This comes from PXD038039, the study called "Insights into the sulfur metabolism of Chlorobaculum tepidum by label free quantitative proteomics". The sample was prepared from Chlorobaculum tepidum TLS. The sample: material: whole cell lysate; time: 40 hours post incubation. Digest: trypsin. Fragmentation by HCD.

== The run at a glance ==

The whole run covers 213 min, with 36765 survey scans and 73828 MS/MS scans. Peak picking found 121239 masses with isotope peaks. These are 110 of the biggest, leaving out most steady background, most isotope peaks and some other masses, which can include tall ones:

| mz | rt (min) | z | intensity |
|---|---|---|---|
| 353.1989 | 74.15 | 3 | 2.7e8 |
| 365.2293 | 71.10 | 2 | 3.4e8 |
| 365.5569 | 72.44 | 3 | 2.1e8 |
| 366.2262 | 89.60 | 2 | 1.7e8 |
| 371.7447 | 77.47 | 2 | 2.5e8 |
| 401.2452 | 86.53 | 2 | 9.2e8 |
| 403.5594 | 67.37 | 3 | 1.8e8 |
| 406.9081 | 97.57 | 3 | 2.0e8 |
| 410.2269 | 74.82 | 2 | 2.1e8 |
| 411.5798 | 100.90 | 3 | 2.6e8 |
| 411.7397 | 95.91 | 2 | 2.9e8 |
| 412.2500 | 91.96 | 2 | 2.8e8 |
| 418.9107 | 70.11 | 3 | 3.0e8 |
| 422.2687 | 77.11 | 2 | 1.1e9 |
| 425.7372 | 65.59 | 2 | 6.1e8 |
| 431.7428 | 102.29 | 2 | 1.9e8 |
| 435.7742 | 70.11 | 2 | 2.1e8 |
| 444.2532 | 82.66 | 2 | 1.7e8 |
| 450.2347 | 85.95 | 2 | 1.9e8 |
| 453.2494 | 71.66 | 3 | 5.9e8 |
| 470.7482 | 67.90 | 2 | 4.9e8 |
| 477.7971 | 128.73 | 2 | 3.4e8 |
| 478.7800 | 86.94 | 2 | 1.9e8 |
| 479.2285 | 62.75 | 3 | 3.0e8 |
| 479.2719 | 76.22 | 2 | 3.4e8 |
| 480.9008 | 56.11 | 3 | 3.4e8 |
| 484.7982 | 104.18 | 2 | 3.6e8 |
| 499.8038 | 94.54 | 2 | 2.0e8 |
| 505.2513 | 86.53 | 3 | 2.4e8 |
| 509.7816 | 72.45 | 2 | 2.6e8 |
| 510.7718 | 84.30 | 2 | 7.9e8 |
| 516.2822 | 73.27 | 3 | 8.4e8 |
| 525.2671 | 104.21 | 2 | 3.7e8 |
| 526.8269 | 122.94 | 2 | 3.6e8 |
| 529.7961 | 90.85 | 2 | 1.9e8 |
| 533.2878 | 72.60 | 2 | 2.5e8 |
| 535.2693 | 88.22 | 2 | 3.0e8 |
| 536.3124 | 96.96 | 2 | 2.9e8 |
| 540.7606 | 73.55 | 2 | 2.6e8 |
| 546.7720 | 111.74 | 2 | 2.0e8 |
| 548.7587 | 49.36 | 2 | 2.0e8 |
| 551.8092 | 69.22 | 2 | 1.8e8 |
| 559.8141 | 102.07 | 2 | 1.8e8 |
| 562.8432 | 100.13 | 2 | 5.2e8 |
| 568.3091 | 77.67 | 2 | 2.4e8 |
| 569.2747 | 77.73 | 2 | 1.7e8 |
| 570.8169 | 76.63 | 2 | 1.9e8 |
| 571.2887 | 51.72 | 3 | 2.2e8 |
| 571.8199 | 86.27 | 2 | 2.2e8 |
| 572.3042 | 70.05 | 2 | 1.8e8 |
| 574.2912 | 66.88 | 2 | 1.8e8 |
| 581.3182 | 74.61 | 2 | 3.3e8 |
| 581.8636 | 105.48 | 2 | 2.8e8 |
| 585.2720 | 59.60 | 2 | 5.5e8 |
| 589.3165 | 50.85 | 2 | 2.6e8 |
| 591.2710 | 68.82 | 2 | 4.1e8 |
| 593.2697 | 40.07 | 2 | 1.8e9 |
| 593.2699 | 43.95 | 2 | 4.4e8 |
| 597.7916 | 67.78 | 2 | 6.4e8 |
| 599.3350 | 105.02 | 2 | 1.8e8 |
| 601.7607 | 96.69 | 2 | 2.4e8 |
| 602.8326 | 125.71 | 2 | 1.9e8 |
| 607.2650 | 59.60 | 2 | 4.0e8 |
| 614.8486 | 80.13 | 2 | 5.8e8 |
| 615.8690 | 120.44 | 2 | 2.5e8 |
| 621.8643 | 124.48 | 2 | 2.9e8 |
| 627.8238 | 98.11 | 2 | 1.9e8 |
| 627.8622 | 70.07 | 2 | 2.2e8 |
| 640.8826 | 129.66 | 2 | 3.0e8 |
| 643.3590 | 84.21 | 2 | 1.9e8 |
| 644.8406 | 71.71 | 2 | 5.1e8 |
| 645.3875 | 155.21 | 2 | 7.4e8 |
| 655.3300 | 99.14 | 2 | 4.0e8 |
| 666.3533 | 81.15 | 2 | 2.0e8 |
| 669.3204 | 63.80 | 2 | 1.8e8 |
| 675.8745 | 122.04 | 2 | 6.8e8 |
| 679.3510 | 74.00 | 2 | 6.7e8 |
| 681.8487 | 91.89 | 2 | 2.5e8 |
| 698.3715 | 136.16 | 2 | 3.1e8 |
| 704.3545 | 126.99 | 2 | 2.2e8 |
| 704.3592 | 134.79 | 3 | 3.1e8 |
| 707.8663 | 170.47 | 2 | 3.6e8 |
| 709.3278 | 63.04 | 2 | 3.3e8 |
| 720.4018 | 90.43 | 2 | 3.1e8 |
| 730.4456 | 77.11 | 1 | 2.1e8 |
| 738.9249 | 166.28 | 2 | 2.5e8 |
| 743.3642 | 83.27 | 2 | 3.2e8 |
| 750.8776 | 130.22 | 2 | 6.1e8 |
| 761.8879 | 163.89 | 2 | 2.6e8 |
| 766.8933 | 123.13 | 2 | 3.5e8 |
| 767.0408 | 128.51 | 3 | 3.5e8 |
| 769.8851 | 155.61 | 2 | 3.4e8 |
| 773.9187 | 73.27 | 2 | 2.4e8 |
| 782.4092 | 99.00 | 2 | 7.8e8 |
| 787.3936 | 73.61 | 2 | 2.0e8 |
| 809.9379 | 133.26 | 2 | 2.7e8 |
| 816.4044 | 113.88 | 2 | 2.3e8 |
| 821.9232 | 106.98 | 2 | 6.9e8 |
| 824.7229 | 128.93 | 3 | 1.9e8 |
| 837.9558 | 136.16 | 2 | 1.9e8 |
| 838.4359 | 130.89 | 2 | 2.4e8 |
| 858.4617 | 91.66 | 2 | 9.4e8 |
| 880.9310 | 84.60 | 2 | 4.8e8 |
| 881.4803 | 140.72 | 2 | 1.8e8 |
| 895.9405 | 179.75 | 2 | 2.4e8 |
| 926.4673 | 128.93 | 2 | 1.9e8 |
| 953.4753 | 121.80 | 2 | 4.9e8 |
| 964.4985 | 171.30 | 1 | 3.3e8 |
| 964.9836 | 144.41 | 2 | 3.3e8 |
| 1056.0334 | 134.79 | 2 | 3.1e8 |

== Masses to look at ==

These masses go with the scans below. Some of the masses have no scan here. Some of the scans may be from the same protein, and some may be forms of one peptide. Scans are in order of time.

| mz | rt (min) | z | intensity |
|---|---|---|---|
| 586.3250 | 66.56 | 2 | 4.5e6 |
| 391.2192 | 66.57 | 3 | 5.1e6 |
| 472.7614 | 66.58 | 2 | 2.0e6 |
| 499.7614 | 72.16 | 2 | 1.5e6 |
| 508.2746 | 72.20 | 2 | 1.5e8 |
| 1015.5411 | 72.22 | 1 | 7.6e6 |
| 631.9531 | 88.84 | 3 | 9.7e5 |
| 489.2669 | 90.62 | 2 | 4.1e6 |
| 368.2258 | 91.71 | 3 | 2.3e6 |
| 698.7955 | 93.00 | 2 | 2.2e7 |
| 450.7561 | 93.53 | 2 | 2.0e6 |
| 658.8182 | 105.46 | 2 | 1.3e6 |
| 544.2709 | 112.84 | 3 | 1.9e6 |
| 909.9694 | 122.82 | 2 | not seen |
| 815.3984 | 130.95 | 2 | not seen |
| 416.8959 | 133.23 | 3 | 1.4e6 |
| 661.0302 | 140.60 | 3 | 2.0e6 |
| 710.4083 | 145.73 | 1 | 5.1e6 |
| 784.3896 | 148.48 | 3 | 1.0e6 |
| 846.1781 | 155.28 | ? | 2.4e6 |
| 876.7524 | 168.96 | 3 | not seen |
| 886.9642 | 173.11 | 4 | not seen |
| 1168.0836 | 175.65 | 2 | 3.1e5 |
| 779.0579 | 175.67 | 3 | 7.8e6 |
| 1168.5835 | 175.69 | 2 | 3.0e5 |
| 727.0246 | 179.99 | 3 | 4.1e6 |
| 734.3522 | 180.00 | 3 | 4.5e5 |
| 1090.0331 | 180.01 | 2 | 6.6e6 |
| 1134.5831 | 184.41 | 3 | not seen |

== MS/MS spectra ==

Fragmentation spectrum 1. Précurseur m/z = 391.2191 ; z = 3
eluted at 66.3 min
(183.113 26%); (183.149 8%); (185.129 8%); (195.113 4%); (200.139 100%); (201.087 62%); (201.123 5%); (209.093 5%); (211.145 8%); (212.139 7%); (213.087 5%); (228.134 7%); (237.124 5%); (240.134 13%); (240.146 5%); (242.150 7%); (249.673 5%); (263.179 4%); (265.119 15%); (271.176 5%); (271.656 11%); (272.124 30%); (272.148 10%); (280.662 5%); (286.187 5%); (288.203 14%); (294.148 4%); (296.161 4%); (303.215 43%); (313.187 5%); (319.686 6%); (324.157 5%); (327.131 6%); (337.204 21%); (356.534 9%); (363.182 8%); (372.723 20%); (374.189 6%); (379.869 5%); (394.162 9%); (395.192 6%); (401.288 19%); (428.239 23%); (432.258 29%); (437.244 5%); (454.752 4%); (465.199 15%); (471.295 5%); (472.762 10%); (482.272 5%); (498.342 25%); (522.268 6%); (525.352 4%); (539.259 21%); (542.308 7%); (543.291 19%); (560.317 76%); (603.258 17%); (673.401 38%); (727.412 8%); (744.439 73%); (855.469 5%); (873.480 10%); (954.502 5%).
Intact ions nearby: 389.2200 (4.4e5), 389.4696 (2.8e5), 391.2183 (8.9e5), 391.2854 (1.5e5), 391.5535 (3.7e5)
Fragment assignments: 303.215 y2 +KR | 432.258 y3 +E | 560.317 y4 +Q | 280.662 y4^2 | 673.401 y5 +L | 337.204 y5^2 | 744.439 y6 +A | 372.723 y6^2 | 873.480 y7 +E | 437.244 y7^2 | 472.762 y8^2 +A | 228.134 b2 +NI | 286.187 y2-NH3 | 542.308 y4-H2O | 543.291 y4-NH3 | 271.656 y4-H2O^2 | 272.148 y4-NH3^2 | 727.412 y6-NH3 | 855.469 y7-H2O | 428.239 y7-H2O^2 | 200.139 a2 | 271.176 a3 | 185.129 int IA | 201.087 int AE | 242.150 int LQ | 272.124 int AEA | 313.187 int ALQ
Rank 1: NIAEALQEKR
Chance of being right: 99%

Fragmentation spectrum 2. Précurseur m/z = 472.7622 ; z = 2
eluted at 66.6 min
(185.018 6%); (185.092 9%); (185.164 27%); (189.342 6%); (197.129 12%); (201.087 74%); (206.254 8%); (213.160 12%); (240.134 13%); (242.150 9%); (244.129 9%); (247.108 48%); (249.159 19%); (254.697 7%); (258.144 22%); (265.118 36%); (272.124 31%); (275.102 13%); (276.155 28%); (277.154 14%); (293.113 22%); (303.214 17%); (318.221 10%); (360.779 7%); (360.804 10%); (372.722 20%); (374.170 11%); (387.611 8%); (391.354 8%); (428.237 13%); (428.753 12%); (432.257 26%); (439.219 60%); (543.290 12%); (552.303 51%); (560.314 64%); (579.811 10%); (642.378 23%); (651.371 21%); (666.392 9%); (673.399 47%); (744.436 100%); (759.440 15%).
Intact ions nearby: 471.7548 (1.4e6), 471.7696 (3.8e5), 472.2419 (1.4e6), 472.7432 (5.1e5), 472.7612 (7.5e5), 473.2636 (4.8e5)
Relative to scan 1, this peptide measures about 227.13 Da lighter. The two peak together, so the shorter may have broken off the longer in the ion source. The peaks in common include scan 1's y2, y3, y4, y5, y6 and y6^2.
Fragment assignments: 303.214 y2 +KR | 432.257 y3 +E | 560.314 y4 +Q | 673.399 y5 +L | 744.436 y6 +A | 372.722 y6^2 | 201.087 b2 +AE | 272.124 b3 +A | 543.290 y4-NH3 | 428.237 y7-H2O^2 | 244.129 a3 | 240.134 int EK-H2O | 242.150 int LQ | 258.144 int EK
Rank 1: AEALQEKR
Chance of being right: 99%

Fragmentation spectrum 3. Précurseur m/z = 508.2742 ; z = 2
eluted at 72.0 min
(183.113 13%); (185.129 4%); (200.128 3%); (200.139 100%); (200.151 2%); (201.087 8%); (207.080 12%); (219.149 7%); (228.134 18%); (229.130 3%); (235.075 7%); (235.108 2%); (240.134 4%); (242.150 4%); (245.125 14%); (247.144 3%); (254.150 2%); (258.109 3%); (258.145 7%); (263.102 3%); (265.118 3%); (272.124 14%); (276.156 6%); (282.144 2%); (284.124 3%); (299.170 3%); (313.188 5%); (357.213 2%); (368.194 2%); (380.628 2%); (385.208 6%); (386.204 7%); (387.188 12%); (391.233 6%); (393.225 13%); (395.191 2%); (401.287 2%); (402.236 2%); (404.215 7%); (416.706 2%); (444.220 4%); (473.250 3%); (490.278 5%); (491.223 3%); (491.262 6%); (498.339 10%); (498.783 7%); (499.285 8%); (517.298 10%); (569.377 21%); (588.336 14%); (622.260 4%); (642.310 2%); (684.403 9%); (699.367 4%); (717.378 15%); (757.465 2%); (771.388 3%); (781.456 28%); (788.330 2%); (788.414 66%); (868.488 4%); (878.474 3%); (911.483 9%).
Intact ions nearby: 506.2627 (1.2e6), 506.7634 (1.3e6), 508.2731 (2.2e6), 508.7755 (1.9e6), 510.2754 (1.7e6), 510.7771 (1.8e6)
Against scan 1, the neutral mass is about 156.10 Da lighter. Shared peaks include scan 1's b2. Shifted by that mass: scan 1's y3 to 276.156 (y2 here), y4 to 404.215 (y3 here), y5 to 517.298 (y4 here), y6 to 588.336 (y5 here), y7 to 717.378 (y6 here).
Fragment assignments: 276.156 y2 +EK | 404.215 y3 +Q | 517.298 y4 +L | 588.336 y5 +A | 717.378 y6 +E | 788.414 y7 +A | 228.134 b2 +NI | 299.170 b3 +A | 258.145 y2-H2O | 386.204 y3-H2O | 387.188 y3-NH3 | 499.285 y4-H2O | 699.367 y6-H2O | 771.388 y7-NH3 | 282.144 b3-NH3 | 200.139 a2 | 185.129 int IA | 201.087 int AE | 242.150 int LQ | 258.109 int QE | 272.124 int AEA | 313.188 int ALQ | 385.208 int IAEA
Rank 1: NIAEALQEK
Chance of being right: 99%

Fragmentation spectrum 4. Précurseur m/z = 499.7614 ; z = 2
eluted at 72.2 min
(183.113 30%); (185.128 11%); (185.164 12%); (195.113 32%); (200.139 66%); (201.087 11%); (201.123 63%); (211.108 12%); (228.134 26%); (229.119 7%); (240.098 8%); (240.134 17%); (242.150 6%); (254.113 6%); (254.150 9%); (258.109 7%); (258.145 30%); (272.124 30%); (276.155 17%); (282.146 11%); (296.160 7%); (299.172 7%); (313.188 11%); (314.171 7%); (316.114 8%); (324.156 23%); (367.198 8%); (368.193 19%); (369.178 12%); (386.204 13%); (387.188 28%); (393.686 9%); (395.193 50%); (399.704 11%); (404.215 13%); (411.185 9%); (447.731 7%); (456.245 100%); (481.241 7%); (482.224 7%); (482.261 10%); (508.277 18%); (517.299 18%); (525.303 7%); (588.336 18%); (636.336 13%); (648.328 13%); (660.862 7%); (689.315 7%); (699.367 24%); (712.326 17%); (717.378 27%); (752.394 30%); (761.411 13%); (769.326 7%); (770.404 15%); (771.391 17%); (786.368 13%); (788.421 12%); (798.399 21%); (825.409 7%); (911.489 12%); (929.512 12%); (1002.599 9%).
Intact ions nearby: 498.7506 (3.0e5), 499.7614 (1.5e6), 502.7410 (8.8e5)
Compared with scan 3, this peptide measures about 17.03 Da lighter. Recurring here: scan 3's y2, y3, y4, y5, y6 and y7. Shifted by that mass: that scan's b2 to 211.108, b3 to 282.146.
Fragment assignments: 276.155 y2 +EK | 404.215 y3 +Q | 517.299 y4 +L | 588.336 y5 +A | 717.378 y6 +E | 788.421 y7 +A | 211.108 b2 +N[Ammonia-loss]I | 282.146 b3 +A | 411.185 b4 +E | 482.224 b5 +A | 258.145 y2-H2O | 386.204 y3-H2O | 387.188 y3-NH3 | 699.367 y6-H2O | 770.404 y7-H2O | 771.391 y7-NH3 | 183.113 a2 | 254.150 a3 | 254.113 int AEA-H2O | 272.124 int AEA | 296.160 int IAE-H2O | 313.188 int ALQ | 314.171 int IAE
Rank 1: N[Ammonia-loss]IAEALQEK
Chance of being right: 70%

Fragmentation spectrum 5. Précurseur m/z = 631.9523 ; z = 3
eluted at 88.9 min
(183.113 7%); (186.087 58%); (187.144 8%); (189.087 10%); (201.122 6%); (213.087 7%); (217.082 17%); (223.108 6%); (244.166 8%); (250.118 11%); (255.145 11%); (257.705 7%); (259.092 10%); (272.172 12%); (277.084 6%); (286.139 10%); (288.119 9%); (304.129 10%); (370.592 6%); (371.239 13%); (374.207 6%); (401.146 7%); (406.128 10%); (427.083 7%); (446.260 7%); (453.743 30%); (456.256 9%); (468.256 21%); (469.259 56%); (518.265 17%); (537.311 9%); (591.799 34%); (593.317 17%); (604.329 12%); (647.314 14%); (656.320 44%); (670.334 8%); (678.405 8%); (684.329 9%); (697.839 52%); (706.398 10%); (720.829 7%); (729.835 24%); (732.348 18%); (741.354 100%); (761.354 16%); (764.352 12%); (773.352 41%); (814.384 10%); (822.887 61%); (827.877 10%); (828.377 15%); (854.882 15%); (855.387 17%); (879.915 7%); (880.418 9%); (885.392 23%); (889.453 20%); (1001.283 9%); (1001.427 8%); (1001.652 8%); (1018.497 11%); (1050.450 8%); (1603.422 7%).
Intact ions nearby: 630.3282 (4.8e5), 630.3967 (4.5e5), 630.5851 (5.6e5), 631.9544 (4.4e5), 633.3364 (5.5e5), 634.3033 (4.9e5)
Fragment assignments: 272.172 y2 +PR | 371.239 y3 +V | 453.743 y7^2 | 518.265 y8^2 +E | 591.799 y9^2 +F | 656.320 y10^2 +E | 729.835 y11^2 +M[Oxidation] | 773.352 y12^2 +S | 854.882 y13^2 +Y | 186.087 b2 +AN | 255.145 y2-NH3 | 889.453 y7-NH3 | 1018.497 y8-NH3 | 647.314 y10-H2O^2 | 697.839 y11-CH4SO^2 | 720.829 y11-H2O^2 | 741.354 y12-CH4SO^2 | 764.352 y12-H2O^2 | 822.887 y13-CH4SO^2 | 855.387 y13^2+i
Rank 1: ANYSM[Oxidation]EFESYREVPR
Chance of being right: 99%

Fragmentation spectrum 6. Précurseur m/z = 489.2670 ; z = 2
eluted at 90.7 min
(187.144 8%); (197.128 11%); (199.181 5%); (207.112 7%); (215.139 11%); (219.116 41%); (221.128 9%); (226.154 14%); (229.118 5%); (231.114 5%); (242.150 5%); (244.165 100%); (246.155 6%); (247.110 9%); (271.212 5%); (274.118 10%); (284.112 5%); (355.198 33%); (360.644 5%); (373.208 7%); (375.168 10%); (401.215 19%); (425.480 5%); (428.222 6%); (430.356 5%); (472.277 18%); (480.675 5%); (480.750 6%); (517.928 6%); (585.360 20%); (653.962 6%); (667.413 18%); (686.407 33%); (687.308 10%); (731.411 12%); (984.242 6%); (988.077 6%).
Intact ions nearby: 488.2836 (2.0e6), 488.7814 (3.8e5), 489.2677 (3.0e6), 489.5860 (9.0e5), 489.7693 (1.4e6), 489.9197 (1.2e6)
Fragment assignments: 244.165 y2 +PK | 373.208 y3 +E | 472.277 y4 +V | 585.360 y5 +L | 686.407 y6 +T | 226.154 y2-H2O | 355.198 y3-H2O | 274.118 b3-H2O | 375.168 b4-H2O | 480.750 p-NH3^2 | 187.144 int TL-CO | 197.128 int TL-H2O | 215.139 int TL | 229.118 int VE
Rank 1: GSFTLVEPK
Chance of being right: 99%

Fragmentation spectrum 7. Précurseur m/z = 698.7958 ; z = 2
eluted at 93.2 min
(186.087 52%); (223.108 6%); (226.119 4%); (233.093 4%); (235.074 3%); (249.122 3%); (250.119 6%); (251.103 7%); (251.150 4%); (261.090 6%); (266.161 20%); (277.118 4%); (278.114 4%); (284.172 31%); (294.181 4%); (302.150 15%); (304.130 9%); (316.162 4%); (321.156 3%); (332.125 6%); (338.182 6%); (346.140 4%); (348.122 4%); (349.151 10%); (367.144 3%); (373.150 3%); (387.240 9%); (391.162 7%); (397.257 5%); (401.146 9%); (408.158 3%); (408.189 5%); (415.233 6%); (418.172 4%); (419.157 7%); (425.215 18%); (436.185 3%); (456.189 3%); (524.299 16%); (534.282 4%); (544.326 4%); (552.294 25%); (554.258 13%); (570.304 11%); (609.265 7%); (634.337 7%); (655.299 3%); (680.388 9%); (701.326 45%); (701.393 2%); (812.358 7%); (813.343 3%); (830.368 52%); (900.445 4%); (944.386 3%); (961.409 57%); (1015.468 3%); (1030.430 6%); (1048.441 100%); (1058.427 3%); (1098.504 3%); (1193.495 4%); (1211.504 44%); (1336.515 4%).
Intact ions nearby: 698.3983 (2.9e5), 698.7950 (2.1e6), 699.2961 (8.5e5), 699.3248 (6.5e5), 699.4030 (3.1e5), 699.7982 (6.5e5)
Fragment assignments: 338.182 y2 +YR | 425.215 y3 +S | 554.258 y4 +E | 701.326 y5 +F | 830.368 y6 +E | 961.409 y7 +M | 1048.441 y8 +S | 1211.504 y9 +Y | 186.087 b2 +AN | 349.151 b3 +Y | 436.185 b4 +S | 408.189 y3-NH3 | 812.358 y6-H2O | 813.343 y6-NH3 | 944.386 y7-NH3 | 1030.430 y8-H2O | 1193.495 y9-H2O | 332.125 b3-NH3 | 418.172 b4-H2O | 419.157 b4-NH3 | 321.156 a3 | 223.108 int YS-CO | 233.093 int ME-CO | 249.122 int EF-CO | 250.119 int NY-CO | 251.103 int YS | 261.090 int ME | 277.118 int EF | 278.114 int NY | 348.122 int SME | 408.158 int MEF
Rank 1: ANYSMEFESYR
Chance of being right: 99%

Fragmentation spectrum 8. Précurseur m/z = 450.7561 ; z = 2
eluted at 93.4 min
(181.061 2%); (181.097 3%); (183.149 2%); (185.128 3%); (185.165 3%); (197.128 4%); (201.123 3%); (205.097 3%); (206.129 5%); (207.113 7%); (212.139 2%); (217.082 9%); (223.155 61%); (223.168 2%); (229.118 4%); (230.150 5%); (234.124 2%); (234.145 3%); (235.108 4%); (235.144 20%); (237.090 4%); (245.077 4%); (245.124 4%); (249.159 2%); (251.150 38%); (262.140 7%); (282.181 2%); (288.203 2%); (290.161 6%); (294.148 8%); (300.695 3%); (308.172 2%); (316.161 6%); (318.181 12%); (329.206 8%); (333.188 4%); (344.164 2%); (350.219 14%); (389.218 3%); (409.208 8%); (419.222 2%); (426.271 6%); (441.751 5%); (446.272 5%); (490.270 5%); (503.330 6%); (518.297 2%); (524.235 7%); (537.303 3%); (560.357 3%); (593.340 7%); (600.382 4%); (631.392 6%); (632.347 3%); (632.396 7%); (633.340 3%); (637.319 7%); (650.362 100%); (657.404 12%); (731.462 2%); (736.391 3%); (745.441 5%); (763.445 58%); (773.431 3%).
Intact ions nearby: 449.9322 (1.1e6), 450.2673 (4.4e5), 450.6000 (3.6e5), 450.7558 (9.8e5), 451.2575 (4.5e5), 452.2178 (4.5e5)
Fragment assignments: 333.188 y3 +ASR | 446.272 y4 +L | 593.340 y5 +F | 650.362 y6 +G | 763.445 y7 +L | 251.150 b2 +HL | 308.172 b3 +G | 245.124 y2-NH3 | 316.161 y3-NH3 | 632.347 y6-H2O | 633.340 y6-NH3 | 745.441 y7-H2O | 290.161 b3-H2O | 223.155 a2 | 441.751 p-H2O^2 | 185.128 int LA | 205.097 int GF | 318.181 int LGF | 389.218 int GFLA
Rank 1: HLGFLASR
Chance of being right: 99%
Likely co-fragmented peptide: VLHPLAVQPVM[Oxidation]K (3+, m/z 449.93): 294.148 y2 | 350.219 b3 | 490.270 y4 | 560.357 b5 | 631.392 b6

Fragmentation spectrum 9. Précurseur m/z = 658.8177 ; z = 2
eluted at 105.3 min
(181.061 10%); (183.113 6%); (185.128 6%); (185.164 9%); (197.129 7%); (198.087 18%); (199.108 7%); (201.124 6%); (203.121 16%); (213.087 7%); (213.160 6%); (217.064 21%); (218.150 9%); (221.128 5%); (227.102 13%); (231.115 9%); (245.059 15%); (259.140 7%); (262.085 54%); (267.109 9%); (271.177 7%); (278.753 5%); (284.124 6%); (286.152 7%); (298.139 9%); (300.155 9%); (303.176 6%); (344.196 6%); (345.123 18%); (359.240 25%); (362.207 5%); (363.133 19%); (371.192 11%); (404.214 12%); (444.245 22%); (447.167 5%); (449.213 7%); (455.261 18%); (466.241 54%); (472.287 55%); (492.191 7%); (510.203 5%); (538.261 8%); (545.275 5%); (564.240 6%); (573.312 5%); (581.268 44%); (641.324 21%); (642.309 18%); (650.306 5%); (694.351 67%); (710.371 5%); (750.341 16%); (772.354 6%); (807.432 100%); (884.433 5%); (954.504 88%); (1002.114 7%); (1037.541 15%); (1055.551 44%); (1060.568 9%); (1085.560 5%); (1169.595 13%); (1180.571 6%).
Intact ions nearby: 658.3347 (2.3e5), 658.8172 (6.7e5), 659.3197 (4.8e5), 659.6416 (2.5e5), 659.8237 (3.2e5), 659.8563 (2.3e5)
Fragment assignments: 303.176 y2 +QR | 466.241 y3 +Y | 581.268 y4 +D | 694.351 y5 +I | 807.432 y6 +L | 954.504 y7 +F | 1055.551 y8 +T | 1169.595 y9 +N | 262.085 b2 +M[Oxidation]N | 363.133 b3 +T | 510.203 b4 +F | 286.152 y2-NH3 | 449.213 y3-NH3 | 564.240 y4-NH3 | 1037.541 y8-H2O | 198.087 b2-CH4SO | 245.059 b2-NH3 | 345.123 b3-H2O | 492.191 b4-H2O | 650.306 p-NH3^2 | 344.196 int TFL-H2O | 362.207 int TFL
Rank 1: M[Oxidation]NTFLIDYQR
Chance of being right: 99%

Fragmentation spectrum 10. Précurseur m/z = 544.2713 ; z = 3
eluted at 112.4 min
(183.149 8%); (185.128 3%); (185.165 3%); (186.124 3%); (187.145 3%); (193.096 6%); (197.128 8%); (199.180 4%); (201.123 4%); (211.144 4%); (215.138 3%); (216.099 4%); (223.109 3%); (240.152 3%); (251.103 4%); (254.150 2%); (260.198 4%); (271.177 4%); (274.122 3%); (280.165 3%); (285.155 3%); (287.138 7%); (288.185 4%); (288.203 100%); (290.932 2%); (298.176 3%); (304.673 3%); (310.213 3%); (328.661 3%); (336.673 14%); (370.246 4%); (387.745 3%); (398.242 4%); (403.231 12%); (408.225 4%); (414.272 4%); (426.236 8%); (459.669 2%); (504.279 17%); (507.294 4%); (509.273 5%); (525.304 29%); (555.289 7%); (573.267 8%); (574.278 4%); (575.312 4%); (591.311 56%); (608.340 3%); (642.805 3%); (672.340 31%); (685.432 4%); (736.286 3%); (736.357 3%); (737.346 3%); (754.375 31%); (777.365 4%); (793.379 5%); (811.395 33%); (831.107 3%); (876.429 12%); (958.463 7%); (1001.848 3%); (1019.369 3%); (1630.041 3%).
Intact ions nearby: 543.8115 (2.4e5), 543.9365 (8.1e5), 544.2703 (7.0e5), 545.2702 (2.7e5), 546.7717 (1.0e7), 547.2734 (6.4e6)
Fragment assignments: 288.203 y2 +LR | 403.231 y3 +D | 504.279 y4 +T | 591.311 y5 +S | 754.375 y6 +Y | 811.395 y7 +G | 958.463 y8 +F | 197.128 b2 +VP | 310.213 b3 +L | 525.304 b5 +SQ | 672.340 b6 +M[Oxidation] | 876.429 b8 +FG | 271.177 y2-NH3 | 574.278 y5-NH3 | 736.357 y6-H2O | 737.346 y6-NH3 | 793.379 y7-H2O | 507.294 b5-H2O | 608.340 b6-CH4SO | 183.149 int PL-CO | 201.123 int LS | 211.144 int PL | 216.099 int SQ | 223.109 int YS-CO | 251.103 int YS | 280.165 int PLS-H2O | 298.176 int PLS | 426.236 int PLSQ | 573.267 int PLSQM[Oxidation]
Rank 1: VPLSQM[Oxidation]FGYSTDLR via the M+1 peak
Chance of being right: 99%

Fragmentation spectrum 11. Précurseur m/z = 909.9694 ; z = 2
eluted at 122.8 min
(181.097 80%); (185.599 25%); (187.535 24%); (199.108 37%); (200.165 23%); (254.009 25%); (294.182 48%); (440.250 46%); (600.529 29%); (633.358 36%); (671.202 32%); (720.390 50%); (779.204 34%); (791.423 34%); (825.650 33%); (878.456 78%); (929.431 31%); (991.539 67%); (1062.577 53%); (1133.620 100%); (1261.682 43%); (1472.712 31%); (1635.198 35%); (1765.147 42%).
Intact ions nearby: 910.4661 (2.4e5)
Fragment assignments: 633.358 y6 | 720.390 y7 +S | 791.423 y8 +A | 878.456 y9 +S | 991.539 y10 +L | 1062.577 y11 +A | 1133.620 y12 +A | 1261.682 y13 +Q | 181.097 int PT-H2O | 199.108 int PT | 440.250 int PTLQ
Rank 1: MDPTLQAALSASSGQITK
Chance of being right: 90%

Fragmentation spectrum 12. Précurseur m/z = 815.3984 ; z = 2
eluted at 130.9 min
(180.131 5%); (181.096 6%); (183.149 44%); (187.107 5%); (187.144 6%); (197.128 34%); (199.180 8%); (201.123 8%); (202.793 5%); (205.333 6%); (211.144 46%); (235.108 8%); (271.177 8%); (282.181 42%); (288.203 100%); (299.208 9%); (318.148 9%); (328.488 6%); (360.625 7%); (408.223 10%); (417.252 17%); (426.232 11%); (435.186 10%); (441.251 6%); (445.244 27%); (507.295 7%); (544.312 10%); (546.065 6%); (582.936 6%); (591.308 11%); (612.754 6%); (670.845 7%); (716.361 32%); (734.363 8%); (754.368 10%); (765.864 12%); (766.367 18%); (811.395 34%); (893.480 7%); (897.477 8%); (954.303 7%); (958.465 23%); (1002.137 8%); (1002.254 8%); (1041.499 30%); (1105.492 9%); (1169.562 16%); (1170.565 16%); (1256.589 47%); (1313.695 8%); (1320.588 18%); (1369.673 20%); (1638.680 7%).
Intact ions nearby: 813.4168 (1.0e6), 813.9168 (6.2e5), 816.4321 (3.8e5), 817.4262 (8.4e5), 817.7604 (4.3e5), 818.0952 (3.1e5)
Fragment assignments: 288.203 y2 +LR | 591.308 y5 +STD | 754.368 y6 +Y | 811.395 y7 +G | 958.465 y8 +F | 1105.492 y9 +M[Oxidation] | 1320.588 y11 +SQ | 765.864 y13^2 +PL | 197.128 b2 +VP | 271.177 y2-NH3 | 1041.499 y9-CH4SO | 1169.562 y10-CH4SO | 1256.589 y11-CH4SO | 1369.673 y12-CH4SO | 507.295 b5-H2O | 426.232 int PLSQ | 766.367 y13^2+i | 1170.565 y10-CH4SO+i
Rank 1: VPLSQM[Oxidation]FGYSTDLR
Chance of being right: 99%

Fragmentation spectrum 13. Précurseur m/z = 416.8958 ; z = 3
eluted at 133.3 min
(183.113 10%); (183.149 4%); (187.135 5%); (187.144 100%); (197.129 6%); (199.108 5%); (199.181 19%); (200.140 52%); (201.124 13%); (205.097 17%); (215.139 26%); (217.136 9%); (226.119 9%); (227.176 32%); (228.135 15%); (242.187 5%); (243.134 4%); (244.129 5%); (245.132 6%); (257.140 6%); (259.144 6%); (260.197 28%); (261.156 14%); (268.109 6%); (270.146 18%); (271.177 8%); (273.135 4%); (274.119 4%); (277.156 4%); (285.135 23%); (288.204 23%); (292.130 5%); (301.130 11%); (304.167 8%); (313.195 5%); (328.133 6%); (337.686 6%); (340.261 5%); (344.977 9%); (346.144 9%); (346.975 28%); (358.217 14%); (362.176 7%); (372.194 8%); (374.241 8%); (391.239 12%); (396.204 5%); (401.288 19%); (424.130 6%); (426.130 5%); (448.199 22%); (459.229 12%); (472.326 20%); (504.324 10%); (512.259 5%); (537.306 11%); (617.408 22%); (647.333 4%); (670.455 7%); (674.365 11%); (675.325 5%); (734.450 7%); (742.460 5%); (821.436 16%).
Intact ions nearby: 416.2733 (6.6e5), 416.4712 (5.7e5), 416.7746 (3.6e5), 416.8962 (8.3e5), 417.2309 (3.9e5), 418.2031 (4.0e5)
Fragment assignments: 261.156 y2 +NK | 374.241 y3 +L | 537.306 y4 +Y | 674.365 y5 +H | 337.686 y5^2 | 821.436 y6 +F | 201.124 b2 +SI | 244.129 y2-NH3 | 183.113 b2-H2O
Rank 1: SINIFHYLNK
Chance of being right: 90%

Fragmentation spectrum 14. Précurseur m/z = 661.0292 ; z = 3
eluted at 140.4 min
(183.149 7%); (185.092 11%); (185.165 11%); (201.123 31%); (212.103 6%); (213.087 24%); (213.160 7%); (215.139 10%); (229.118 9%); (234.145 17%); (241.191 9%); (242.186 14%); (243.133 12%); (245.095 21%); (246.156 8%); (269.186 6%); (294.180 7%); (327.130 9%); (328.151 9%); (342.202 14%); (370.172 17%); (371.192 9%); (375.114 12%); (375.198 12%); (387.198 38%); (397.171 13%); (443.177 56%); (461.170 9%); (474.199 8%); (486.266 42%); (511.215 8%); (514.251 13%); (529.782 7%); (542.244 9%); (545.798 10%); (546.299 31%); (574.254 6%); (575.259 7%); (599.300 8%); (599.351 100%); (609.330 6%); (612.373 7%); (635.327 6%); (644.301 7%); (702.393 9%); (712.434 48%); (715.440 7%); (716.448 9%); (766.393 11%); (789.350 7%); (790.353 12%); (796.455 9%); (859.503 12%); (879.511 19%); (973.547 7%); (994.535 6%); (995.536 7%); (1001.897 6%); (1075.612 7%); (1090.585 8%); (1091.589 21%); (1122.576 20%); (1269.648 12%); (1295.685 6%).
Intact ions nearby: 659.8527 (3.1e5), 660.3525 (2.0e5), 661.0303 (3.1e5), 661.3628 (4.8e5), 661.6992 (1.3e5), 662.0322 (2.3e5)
Fragment assignments: 387.198 y3 +PDR | 486.266 y4 +V | 599.351 y5 +I | 712.434 y6 +L | 859.503 y7 +F | 973.547 y8 +N | 242.186 b2 +LK | 612.373 b5 +IEQ | 796.455 b7 +PS | 1122.576 b10 +PDN | 1269.648 b11 +F | 635.327 b11^2 | 370.172 y3-NH3 | 234.145 b4-NH3^2 | 327.130 int PDN | 371.192 int IEQ | 397.171 int PSPD | 474.199 int PDNF | 511.215 int PSPDN
Rank 1: LKIEQPSPDNFLIVPDR
Chance of being right: 99%

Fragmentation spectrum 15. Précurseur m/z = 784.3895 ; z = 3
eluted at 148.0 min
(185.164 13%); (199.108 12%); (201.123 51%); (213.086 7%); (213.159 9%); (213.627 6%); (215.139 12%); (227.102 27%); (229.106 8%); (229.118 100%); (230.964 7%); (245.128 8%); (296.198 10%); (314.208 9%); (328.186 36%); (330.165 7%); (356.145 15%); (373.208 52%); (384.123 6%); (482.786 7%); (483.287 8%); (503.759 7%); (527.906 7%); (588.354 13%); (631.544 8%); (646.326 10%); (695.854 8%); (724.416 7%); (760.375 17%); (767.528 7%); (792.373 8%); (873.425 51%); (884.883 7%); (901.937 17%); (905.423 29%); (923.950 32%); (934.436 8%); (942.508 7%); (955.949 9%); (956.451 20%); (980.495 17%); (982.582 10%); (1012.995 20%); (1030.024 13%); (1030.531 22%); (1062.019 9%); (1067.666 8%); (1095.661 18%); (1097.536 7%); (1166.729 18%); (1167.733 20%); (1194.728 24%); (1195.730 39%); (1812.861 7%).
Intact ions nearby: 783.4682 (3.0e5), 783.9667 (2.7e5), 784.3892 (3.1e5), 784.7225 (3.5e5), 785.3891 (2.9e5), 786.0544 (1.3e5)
Fragment assignments: 588.354 y5 | 503.759 y9^2 | 646.326 y12^2 +LGD | 792.373 y14^2 +EY | 905.423 y16^2 +PE | 955.949 y17^2 +T | 1062.019 y19^2 +VI | 229.118 b2 +VE | 328.186 b3 +V | 942.508 y9-CH4SO | 760.375 y14-CH4SO^2 | 873.425 y16-CH4SO^2 | 923.950 y17-CH4SO^2 | 1030.024 y19-CH4SO^2 | 201.123 a2 | 296.198 int VIT-H2O | 314.208 int VIT | 356.145 int PEE | 956.451 y17^2+i | 1030.531 y19-CH4SO^2+i
Rank 1: VEVITPEEYLGDVM[Oxidation]GDLSGRR
Chance of being right: 90%

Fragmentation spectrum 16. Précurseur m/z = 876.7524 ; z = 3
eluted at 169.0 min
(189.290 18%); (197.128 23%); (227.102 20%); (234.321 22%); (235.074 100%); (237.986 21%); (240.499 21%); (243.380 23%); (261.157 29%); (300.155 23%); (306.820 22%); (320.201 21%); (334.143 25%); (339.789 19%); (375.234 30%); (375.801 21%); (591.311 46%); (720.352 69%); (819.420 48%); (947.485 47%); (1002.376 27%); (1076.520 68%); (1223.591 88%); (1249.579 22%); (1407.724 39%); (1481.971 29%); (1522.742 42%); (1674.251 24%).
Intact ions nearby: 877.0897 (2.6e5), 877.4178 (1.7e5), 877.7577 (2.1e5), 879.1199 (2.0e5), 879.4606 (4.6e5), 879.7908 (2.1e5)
Fragment assignments: 375.234 y3 +VTR | 591.311 y5 +SE | 720.352 y6 +E | 819.420 y7 +V | 947.485 y8 +Q | 1076.520 y9 +E | 1223.591 y10 +F | 1522.742 y13 +DAL | 235.074 b2 +SM[Oxidation] | 334.143 b3 +V | 261.157 int LF | 300.155 int LDA
Rank 1: SM[Oxidation]VSGGDSQKLDALFEQVESEVTR
Chance of being right: 90%

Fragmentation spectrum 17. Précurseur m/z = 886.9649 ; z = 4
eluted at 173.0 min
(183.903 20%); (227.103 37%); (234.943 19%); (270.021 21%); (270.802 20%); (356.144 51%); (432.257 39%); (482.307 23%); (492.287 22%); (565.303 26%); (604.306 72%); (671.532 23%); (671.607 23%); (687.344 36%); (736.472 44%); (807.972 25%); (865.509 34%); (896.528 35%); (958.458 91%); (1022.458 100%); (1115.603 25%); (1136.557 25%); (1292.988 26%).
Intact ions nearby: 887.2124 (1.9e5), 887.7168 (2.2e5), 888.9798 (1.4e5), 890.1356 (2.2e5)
Fragment assignments: 432.257 y4 | 604.306 y6 +GD | 1022.458 y10 | 736.472 b7 | 865.509 b8 +E | 687.344 y7-CH4SO | 958.458 y10-CH4SO | 1115.603 b20-NH3^2 | 227.103 int EP | 356.144 int PEE
Rank 1: KANPVLLEPIM[Oxidation]KVEVITPEEYLGDVM[Oxidation]GDLSGR
Chance of being right: 60%

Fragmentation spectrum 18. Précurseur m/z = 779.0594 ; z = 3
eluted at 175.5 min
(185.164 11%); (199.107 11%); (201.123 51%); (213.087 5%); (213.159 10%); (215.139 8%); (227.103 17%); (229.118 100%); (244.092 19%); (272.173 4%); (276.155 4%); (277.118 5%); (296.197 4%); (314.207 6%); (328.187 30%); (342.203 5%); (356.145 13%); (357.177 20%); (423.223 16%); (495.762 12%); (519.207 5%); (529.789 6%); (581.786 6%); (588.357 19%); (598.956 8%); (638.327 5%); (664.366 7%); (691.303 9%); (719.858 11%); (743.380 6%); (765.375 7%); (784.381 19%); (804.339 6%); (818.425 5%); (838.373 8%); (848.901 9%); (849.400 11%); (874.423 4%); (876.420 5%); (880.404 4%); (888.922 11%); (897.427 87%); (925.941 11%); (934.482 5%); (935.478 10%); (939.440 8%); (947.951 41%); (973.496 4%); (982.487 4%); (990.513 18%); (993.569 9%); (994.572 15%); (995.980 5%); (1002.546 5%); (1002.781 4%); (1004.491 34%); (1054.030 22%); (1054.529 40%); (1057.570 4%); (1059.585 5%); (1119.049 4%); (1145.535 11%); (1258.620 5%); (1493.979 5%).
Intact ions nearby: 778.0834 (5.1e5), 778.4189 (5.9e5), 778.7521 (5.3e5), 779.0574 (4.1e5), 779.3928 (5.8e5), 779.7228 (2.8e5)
Relative to scan 15, this peptide measures about 15.99 Da lighter. Shared peaks include that scan's b2, b3 and y5. Moved by the same mass, divided by the ion's charge: scan 15's y9^2 to 495.762, y12^2 to 638.327, y14^2 to 784.381, y16^2 to 897.427, y17^2 to 947.951.
Fragment assignments: 588.357 y5 | 990.513 y9 | 495.762 y9^2 | 581.786 y11^2 +GD | 638.327 y12^2 +L | 719.858 y13^2 +Y | 784.381 y14^2 +E | 848.901 y15^2 +E | 897.427 y16^2 +P | 947.951 y17^2 +T | 1004.491 y18^2 +I | 1054.030 y19^2 +V | 229.118 b2 +VE | 328.187 b3 +V | 743.380 y7-NH3 | 874.423 y8-NH3 | 973.496 y9-NH3 | 1145.535 y11-NH3 | 1258.620 y12-NH3 | 888.922 y16-NH3^2 | 939.440 y17-NH3^2 | 995.980 y18-NH3^2 | 201.123 a2 | 185.164 int VI-CO | 199.107 int TP | 213.159 int VI | 215.139 int IT | 227.103 int PE | 296.197 int VIT-H2O | 314.207 int VIT | 342.203 int EVI | 356.145 int PEE | 519.207 int PEEY | 849.400 y15^2+i | 1054.529 y19^2+i
Rank 1: VEVITPEEYLGDVMGDLSGRR
Chance of being right: 99%

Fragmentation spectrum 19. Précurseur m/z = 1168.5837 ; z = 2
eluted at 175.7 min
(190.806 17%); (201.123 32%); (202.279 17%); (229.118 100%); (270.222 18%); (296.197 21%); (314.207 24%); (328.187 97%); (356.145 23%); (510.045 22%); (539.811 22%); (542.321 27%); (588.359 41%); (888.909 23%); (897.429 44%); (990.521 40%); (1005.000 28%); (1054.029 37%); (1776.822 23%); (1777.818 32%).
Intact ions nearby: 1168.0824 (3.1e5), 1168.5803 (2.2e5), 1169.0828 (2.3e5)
Fragment assignments: 588.359 y5 | 990.521 y9 | 897.429 y16^2 | 1054.029 y19^2 +VIT | 229.118 b2 +VE | 328.187 b3 +V | 542.321 b5 +IT | 1776.822 y16-NH3 | 888.909 y16-NH3^2 | 201.123 a2 | 296.197 int VIT-H2O | 314.207 int VIT | 356.145 int PEE | 1777.818 y16-NH3+i
Rank 1: VEVITPEEYLGDVMGDLSGRR via the M+1 peak
Chance of being right: 90%

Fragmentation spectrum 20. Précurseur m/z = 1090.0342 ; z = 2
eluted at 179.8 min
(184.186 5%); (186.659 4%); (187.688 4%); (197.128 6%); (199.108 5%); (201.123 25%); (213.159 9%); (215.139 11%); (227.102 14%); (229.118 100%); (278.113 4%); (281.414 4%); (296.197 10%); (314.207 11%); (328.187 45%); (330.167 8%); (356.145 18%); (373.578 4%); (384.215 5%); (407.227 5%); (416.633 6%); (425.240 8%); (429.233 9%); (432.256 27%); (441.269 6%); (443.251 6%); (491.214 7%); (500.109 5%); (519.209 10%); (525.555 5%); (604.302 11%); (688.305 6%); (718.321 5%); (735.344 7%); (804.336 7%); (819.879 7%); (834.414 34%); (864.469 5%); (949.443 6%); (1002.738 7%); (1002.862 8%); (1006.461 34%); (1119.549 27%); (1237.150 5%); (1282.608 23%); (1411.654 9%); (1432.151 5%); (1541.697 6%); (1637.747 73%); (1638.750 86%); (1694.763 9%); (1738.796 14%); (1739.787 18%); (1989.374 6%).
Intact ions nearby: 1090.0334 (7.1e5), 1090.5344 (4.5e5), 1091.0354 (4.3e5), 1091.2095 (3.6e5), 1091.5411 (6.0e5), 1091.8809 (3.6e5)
Compared with scan 18, the neutral mass is about 156.10 Da lighter. Shared peaks include scan 18's b2 and b3. Shifted by that mass: scan 18's y5 to 432.256 (y4 here), y9 to 834.414 (y8 here).
Fragment assignments: 432.256 y4 | 604.302 y6 +GD | 735.344 y7 +M | 834.414 y8 +V | 949.443 y9 +D | 1006.461 y10 +G | 1119.549 y11 +L | 1282.608 y12 +Y | 1411.654 y13 +E | 1637.747 y15 +PE | 1738.796 y16 +T | 229.118 b2 +VE | 328.187 b3 +V | 441.269 b4 +I | 718.321 y7-NH3 | 201.123 a2 | 197.128 int IT-H2O | 199.108 int TP | 213.159 int VI | 215.139 int IT | 227.102 int PE | 296.197 int VIT-H2O | 314.207 int VIT | 356.145 int PEE | 443.251 int EVIT | 519.209 int PEEY | 1638.750 y15+i | 1739.787 y16+i
Rank 1: VEVITPEEYLGDVMGDLSGR
Chance of being right: 99%

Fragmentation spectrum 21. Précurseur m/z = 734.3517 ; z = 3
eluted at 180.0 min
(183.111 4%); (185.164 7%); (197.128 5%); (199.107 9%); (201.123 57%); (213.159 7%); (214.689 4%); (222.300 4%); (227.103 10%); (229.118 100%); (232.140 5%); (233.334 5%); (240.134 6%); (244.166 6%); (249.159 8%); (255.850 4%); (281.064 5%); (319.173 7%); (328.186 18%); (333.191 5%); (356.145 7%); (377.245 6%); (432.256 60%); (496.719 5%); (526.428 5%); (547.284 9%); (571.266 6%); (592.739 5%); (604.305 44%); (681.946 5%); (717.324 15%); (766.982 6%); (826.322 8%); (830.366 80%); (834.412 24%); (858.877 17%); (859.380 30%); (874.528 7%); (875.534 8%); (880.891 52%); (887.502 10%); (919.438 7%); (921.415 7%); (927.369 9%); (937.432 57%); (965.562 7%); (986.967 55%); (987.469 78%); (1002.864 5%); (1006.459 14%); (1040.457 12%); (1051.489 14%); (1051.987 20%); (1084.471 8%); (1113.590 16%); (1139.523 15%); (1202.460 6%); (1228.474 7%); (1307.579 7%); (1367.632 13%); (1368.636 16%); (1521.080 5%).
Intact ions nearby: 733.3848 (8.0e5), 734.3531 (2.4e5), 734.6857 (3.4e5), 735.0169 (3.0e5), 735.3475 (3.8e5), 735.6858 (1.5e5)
Compared with scan 20, this peptide measures about 21.98 Da heavier. Recurring here: that scan's b2, b3, y4, y6, y8 and y10.
Fragment assignments: 232.140 y2 +GR | 319.173 y3 +S | 432.256 y4 +L | 547.284 y5 +D | 604.305 y6 +G | 834.412 y8 +VM | 1006.459 y10 +GD | 717.324 y13^2 +E[Cation:Na]YL | 830.366 y15^2 +PE | 880.891 y16^2 +T | 937.432 y17^2 +I | 986.967 y18^2 +V | 1051.489 y19^2 +E | 229.118 b2 +VE | 328.186 b3 +V | 919.438 b8 | 1367.632 b12 | 201.123 a2 | 185.164 int VI-CO | 199.107 int TP | 213.159 int VI | 227.103 int PE | 987.469 y18^2+i | 1051.987 y19^2+i | 1368.636 b12+i
Rank 1: VEVITPEEYLGDVMGDLSGR with a sodium ion in place of a proton (+21.982 Da); the site is not settled
Chance of being right: 90%

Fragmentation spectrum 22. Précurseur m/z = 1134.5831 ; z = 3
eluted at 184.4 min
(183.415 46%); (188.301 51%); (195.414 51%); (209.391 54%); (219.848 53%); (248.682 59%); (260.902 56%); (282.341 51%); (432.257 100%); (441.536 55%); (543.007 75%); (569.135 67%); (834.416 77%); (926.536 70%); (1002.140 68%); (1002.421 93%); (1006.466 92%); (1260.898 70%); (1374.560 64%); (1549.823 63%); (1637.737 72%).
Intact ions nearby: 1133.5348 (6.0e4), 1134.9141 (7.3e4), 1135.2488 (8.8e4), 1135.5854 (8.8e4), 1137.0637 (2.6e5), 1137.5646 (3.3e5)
Fragment assignments: 432.257 y4 | 834.416 y8 | 1006.466 y10 +GD | 1637.737 y15
Rank 1: ANPVLLEPIM[Oxidation]KVEVITPEEYLGDVMGDLSGR via the M+1 peak
Chance of being right: 55%

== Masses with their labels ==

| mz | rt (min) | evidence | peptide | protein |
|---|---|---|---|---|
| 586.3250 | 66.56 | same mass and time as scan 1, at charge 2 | NIAEALQEKR | fusA-1 |
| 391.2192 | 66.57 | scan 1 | NIAEALQEKR | fusA-1 |
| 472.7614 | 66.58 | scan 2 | AEALQEKR | fusA-1 |
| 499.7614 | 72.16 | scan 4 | N[Ammonia-loss]IAEALQEK (uncertain) | fusA-1, if the peptide is right |
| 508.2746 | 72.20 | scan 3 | NIAEALQEK | fusA-1 |
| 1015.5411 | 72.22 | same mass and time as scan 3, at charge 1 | NIAEALQEK | fusA-1 |
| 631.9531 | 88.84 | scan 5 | ANYSM[Oxidation]EFESYREVPR | fusA-1 |
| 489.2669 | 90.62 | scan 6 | GSFTLVEPK | bshC |
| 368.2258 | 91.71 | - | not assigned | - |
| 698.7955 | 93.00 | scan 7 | ANYSMEFESYR | fusA-1 |
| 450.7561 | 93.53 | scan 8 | HLGFLASR | bshC |
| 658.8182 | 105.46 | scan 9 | M[Oxidation]NTFLIDYQR | bshC |
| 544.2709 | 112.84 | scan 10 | VPLSQM[Oxidation]FGYSTDLR via the M+1 peak | fusA-1 |
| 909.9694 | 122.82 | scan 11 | MDPTLQAALSASSGQITK | bshC |
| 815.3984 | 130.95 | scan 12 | VPLSQM[Oxidation]FGYSTDLR | fusA-1 |
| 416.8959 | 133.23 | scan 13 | SINIFHYLNK | bshC |
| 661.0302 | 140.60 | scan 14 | LKIEQPSPDNFLIVPDR | bshC |
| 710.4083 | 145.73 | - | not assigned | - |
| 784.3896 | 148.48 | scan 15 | VEVITPEEYLGDVM[Oxidation]GDLSGRR | fusA-1 |
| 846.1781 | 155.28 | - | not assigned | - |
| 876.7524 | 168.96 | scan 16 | SM[Oxidation]VSGGDSQKLDALFEQVESEVTR | bshC |
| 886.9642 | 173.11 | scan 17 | KANPVLLEPIM[Oxidation]KVEVITPEEYLGDVM[Oxidation]GDLSGR (uncertain) | fusA-1, if the peptide is right |
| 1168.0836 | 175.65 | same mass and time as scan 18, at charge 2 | VEVITPEEYLGDVMGDLSGRR | fusA-1 |
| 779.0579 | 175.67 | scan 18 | VEVITPEEYLGDVMGDLSGRR | fusA-1 |
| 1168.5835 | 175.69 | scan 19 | VEVITPEEYLGDVMGDLSGRR via the M+1 peak | fusA-1 |
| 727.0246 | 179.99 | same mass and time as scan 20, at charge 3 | VEVITPEEYLGDVMGDLSGR | fusA-1 |
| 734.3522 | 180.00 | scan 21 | VEVITPEEYLGDVMGDLSGR, carrying a sodium ion in place of a proton (+21.982 Da) at an undetermined site | fusA-1 |
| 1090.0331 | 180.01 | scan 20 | VEVITPEEYLGDVMGDLSGR | fusA-1 |
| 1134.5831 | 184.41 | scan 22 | ANPVLLEPIM[Oxidation]KVEVITPEEYLGDVMGDLSGR via the M+1 peak (uncertain) | fusA-1, if the peptide is right |

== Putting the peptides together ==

- Scans 1, 2, 3, 5, 7, 10, 12, 15, 18, 19, 20 and 21: 8 peptides of Elongation factor G (fusA-1, Q8KAG9). These scans cover residues 615-635, 654-667 and 674-698 of its 704 residues. Scans 4, 17 and 22 may belong here too.
- Scans 6, 8, 9, 11, 13, 14 and 16: 7 peptides of Putative cysteine ligase BshC (bshC, Q8KC68). These scans cover residues 1-10, 53-60, 305-321, 391-399, 435-458, 470-487 and 528-537 of its 563 residues.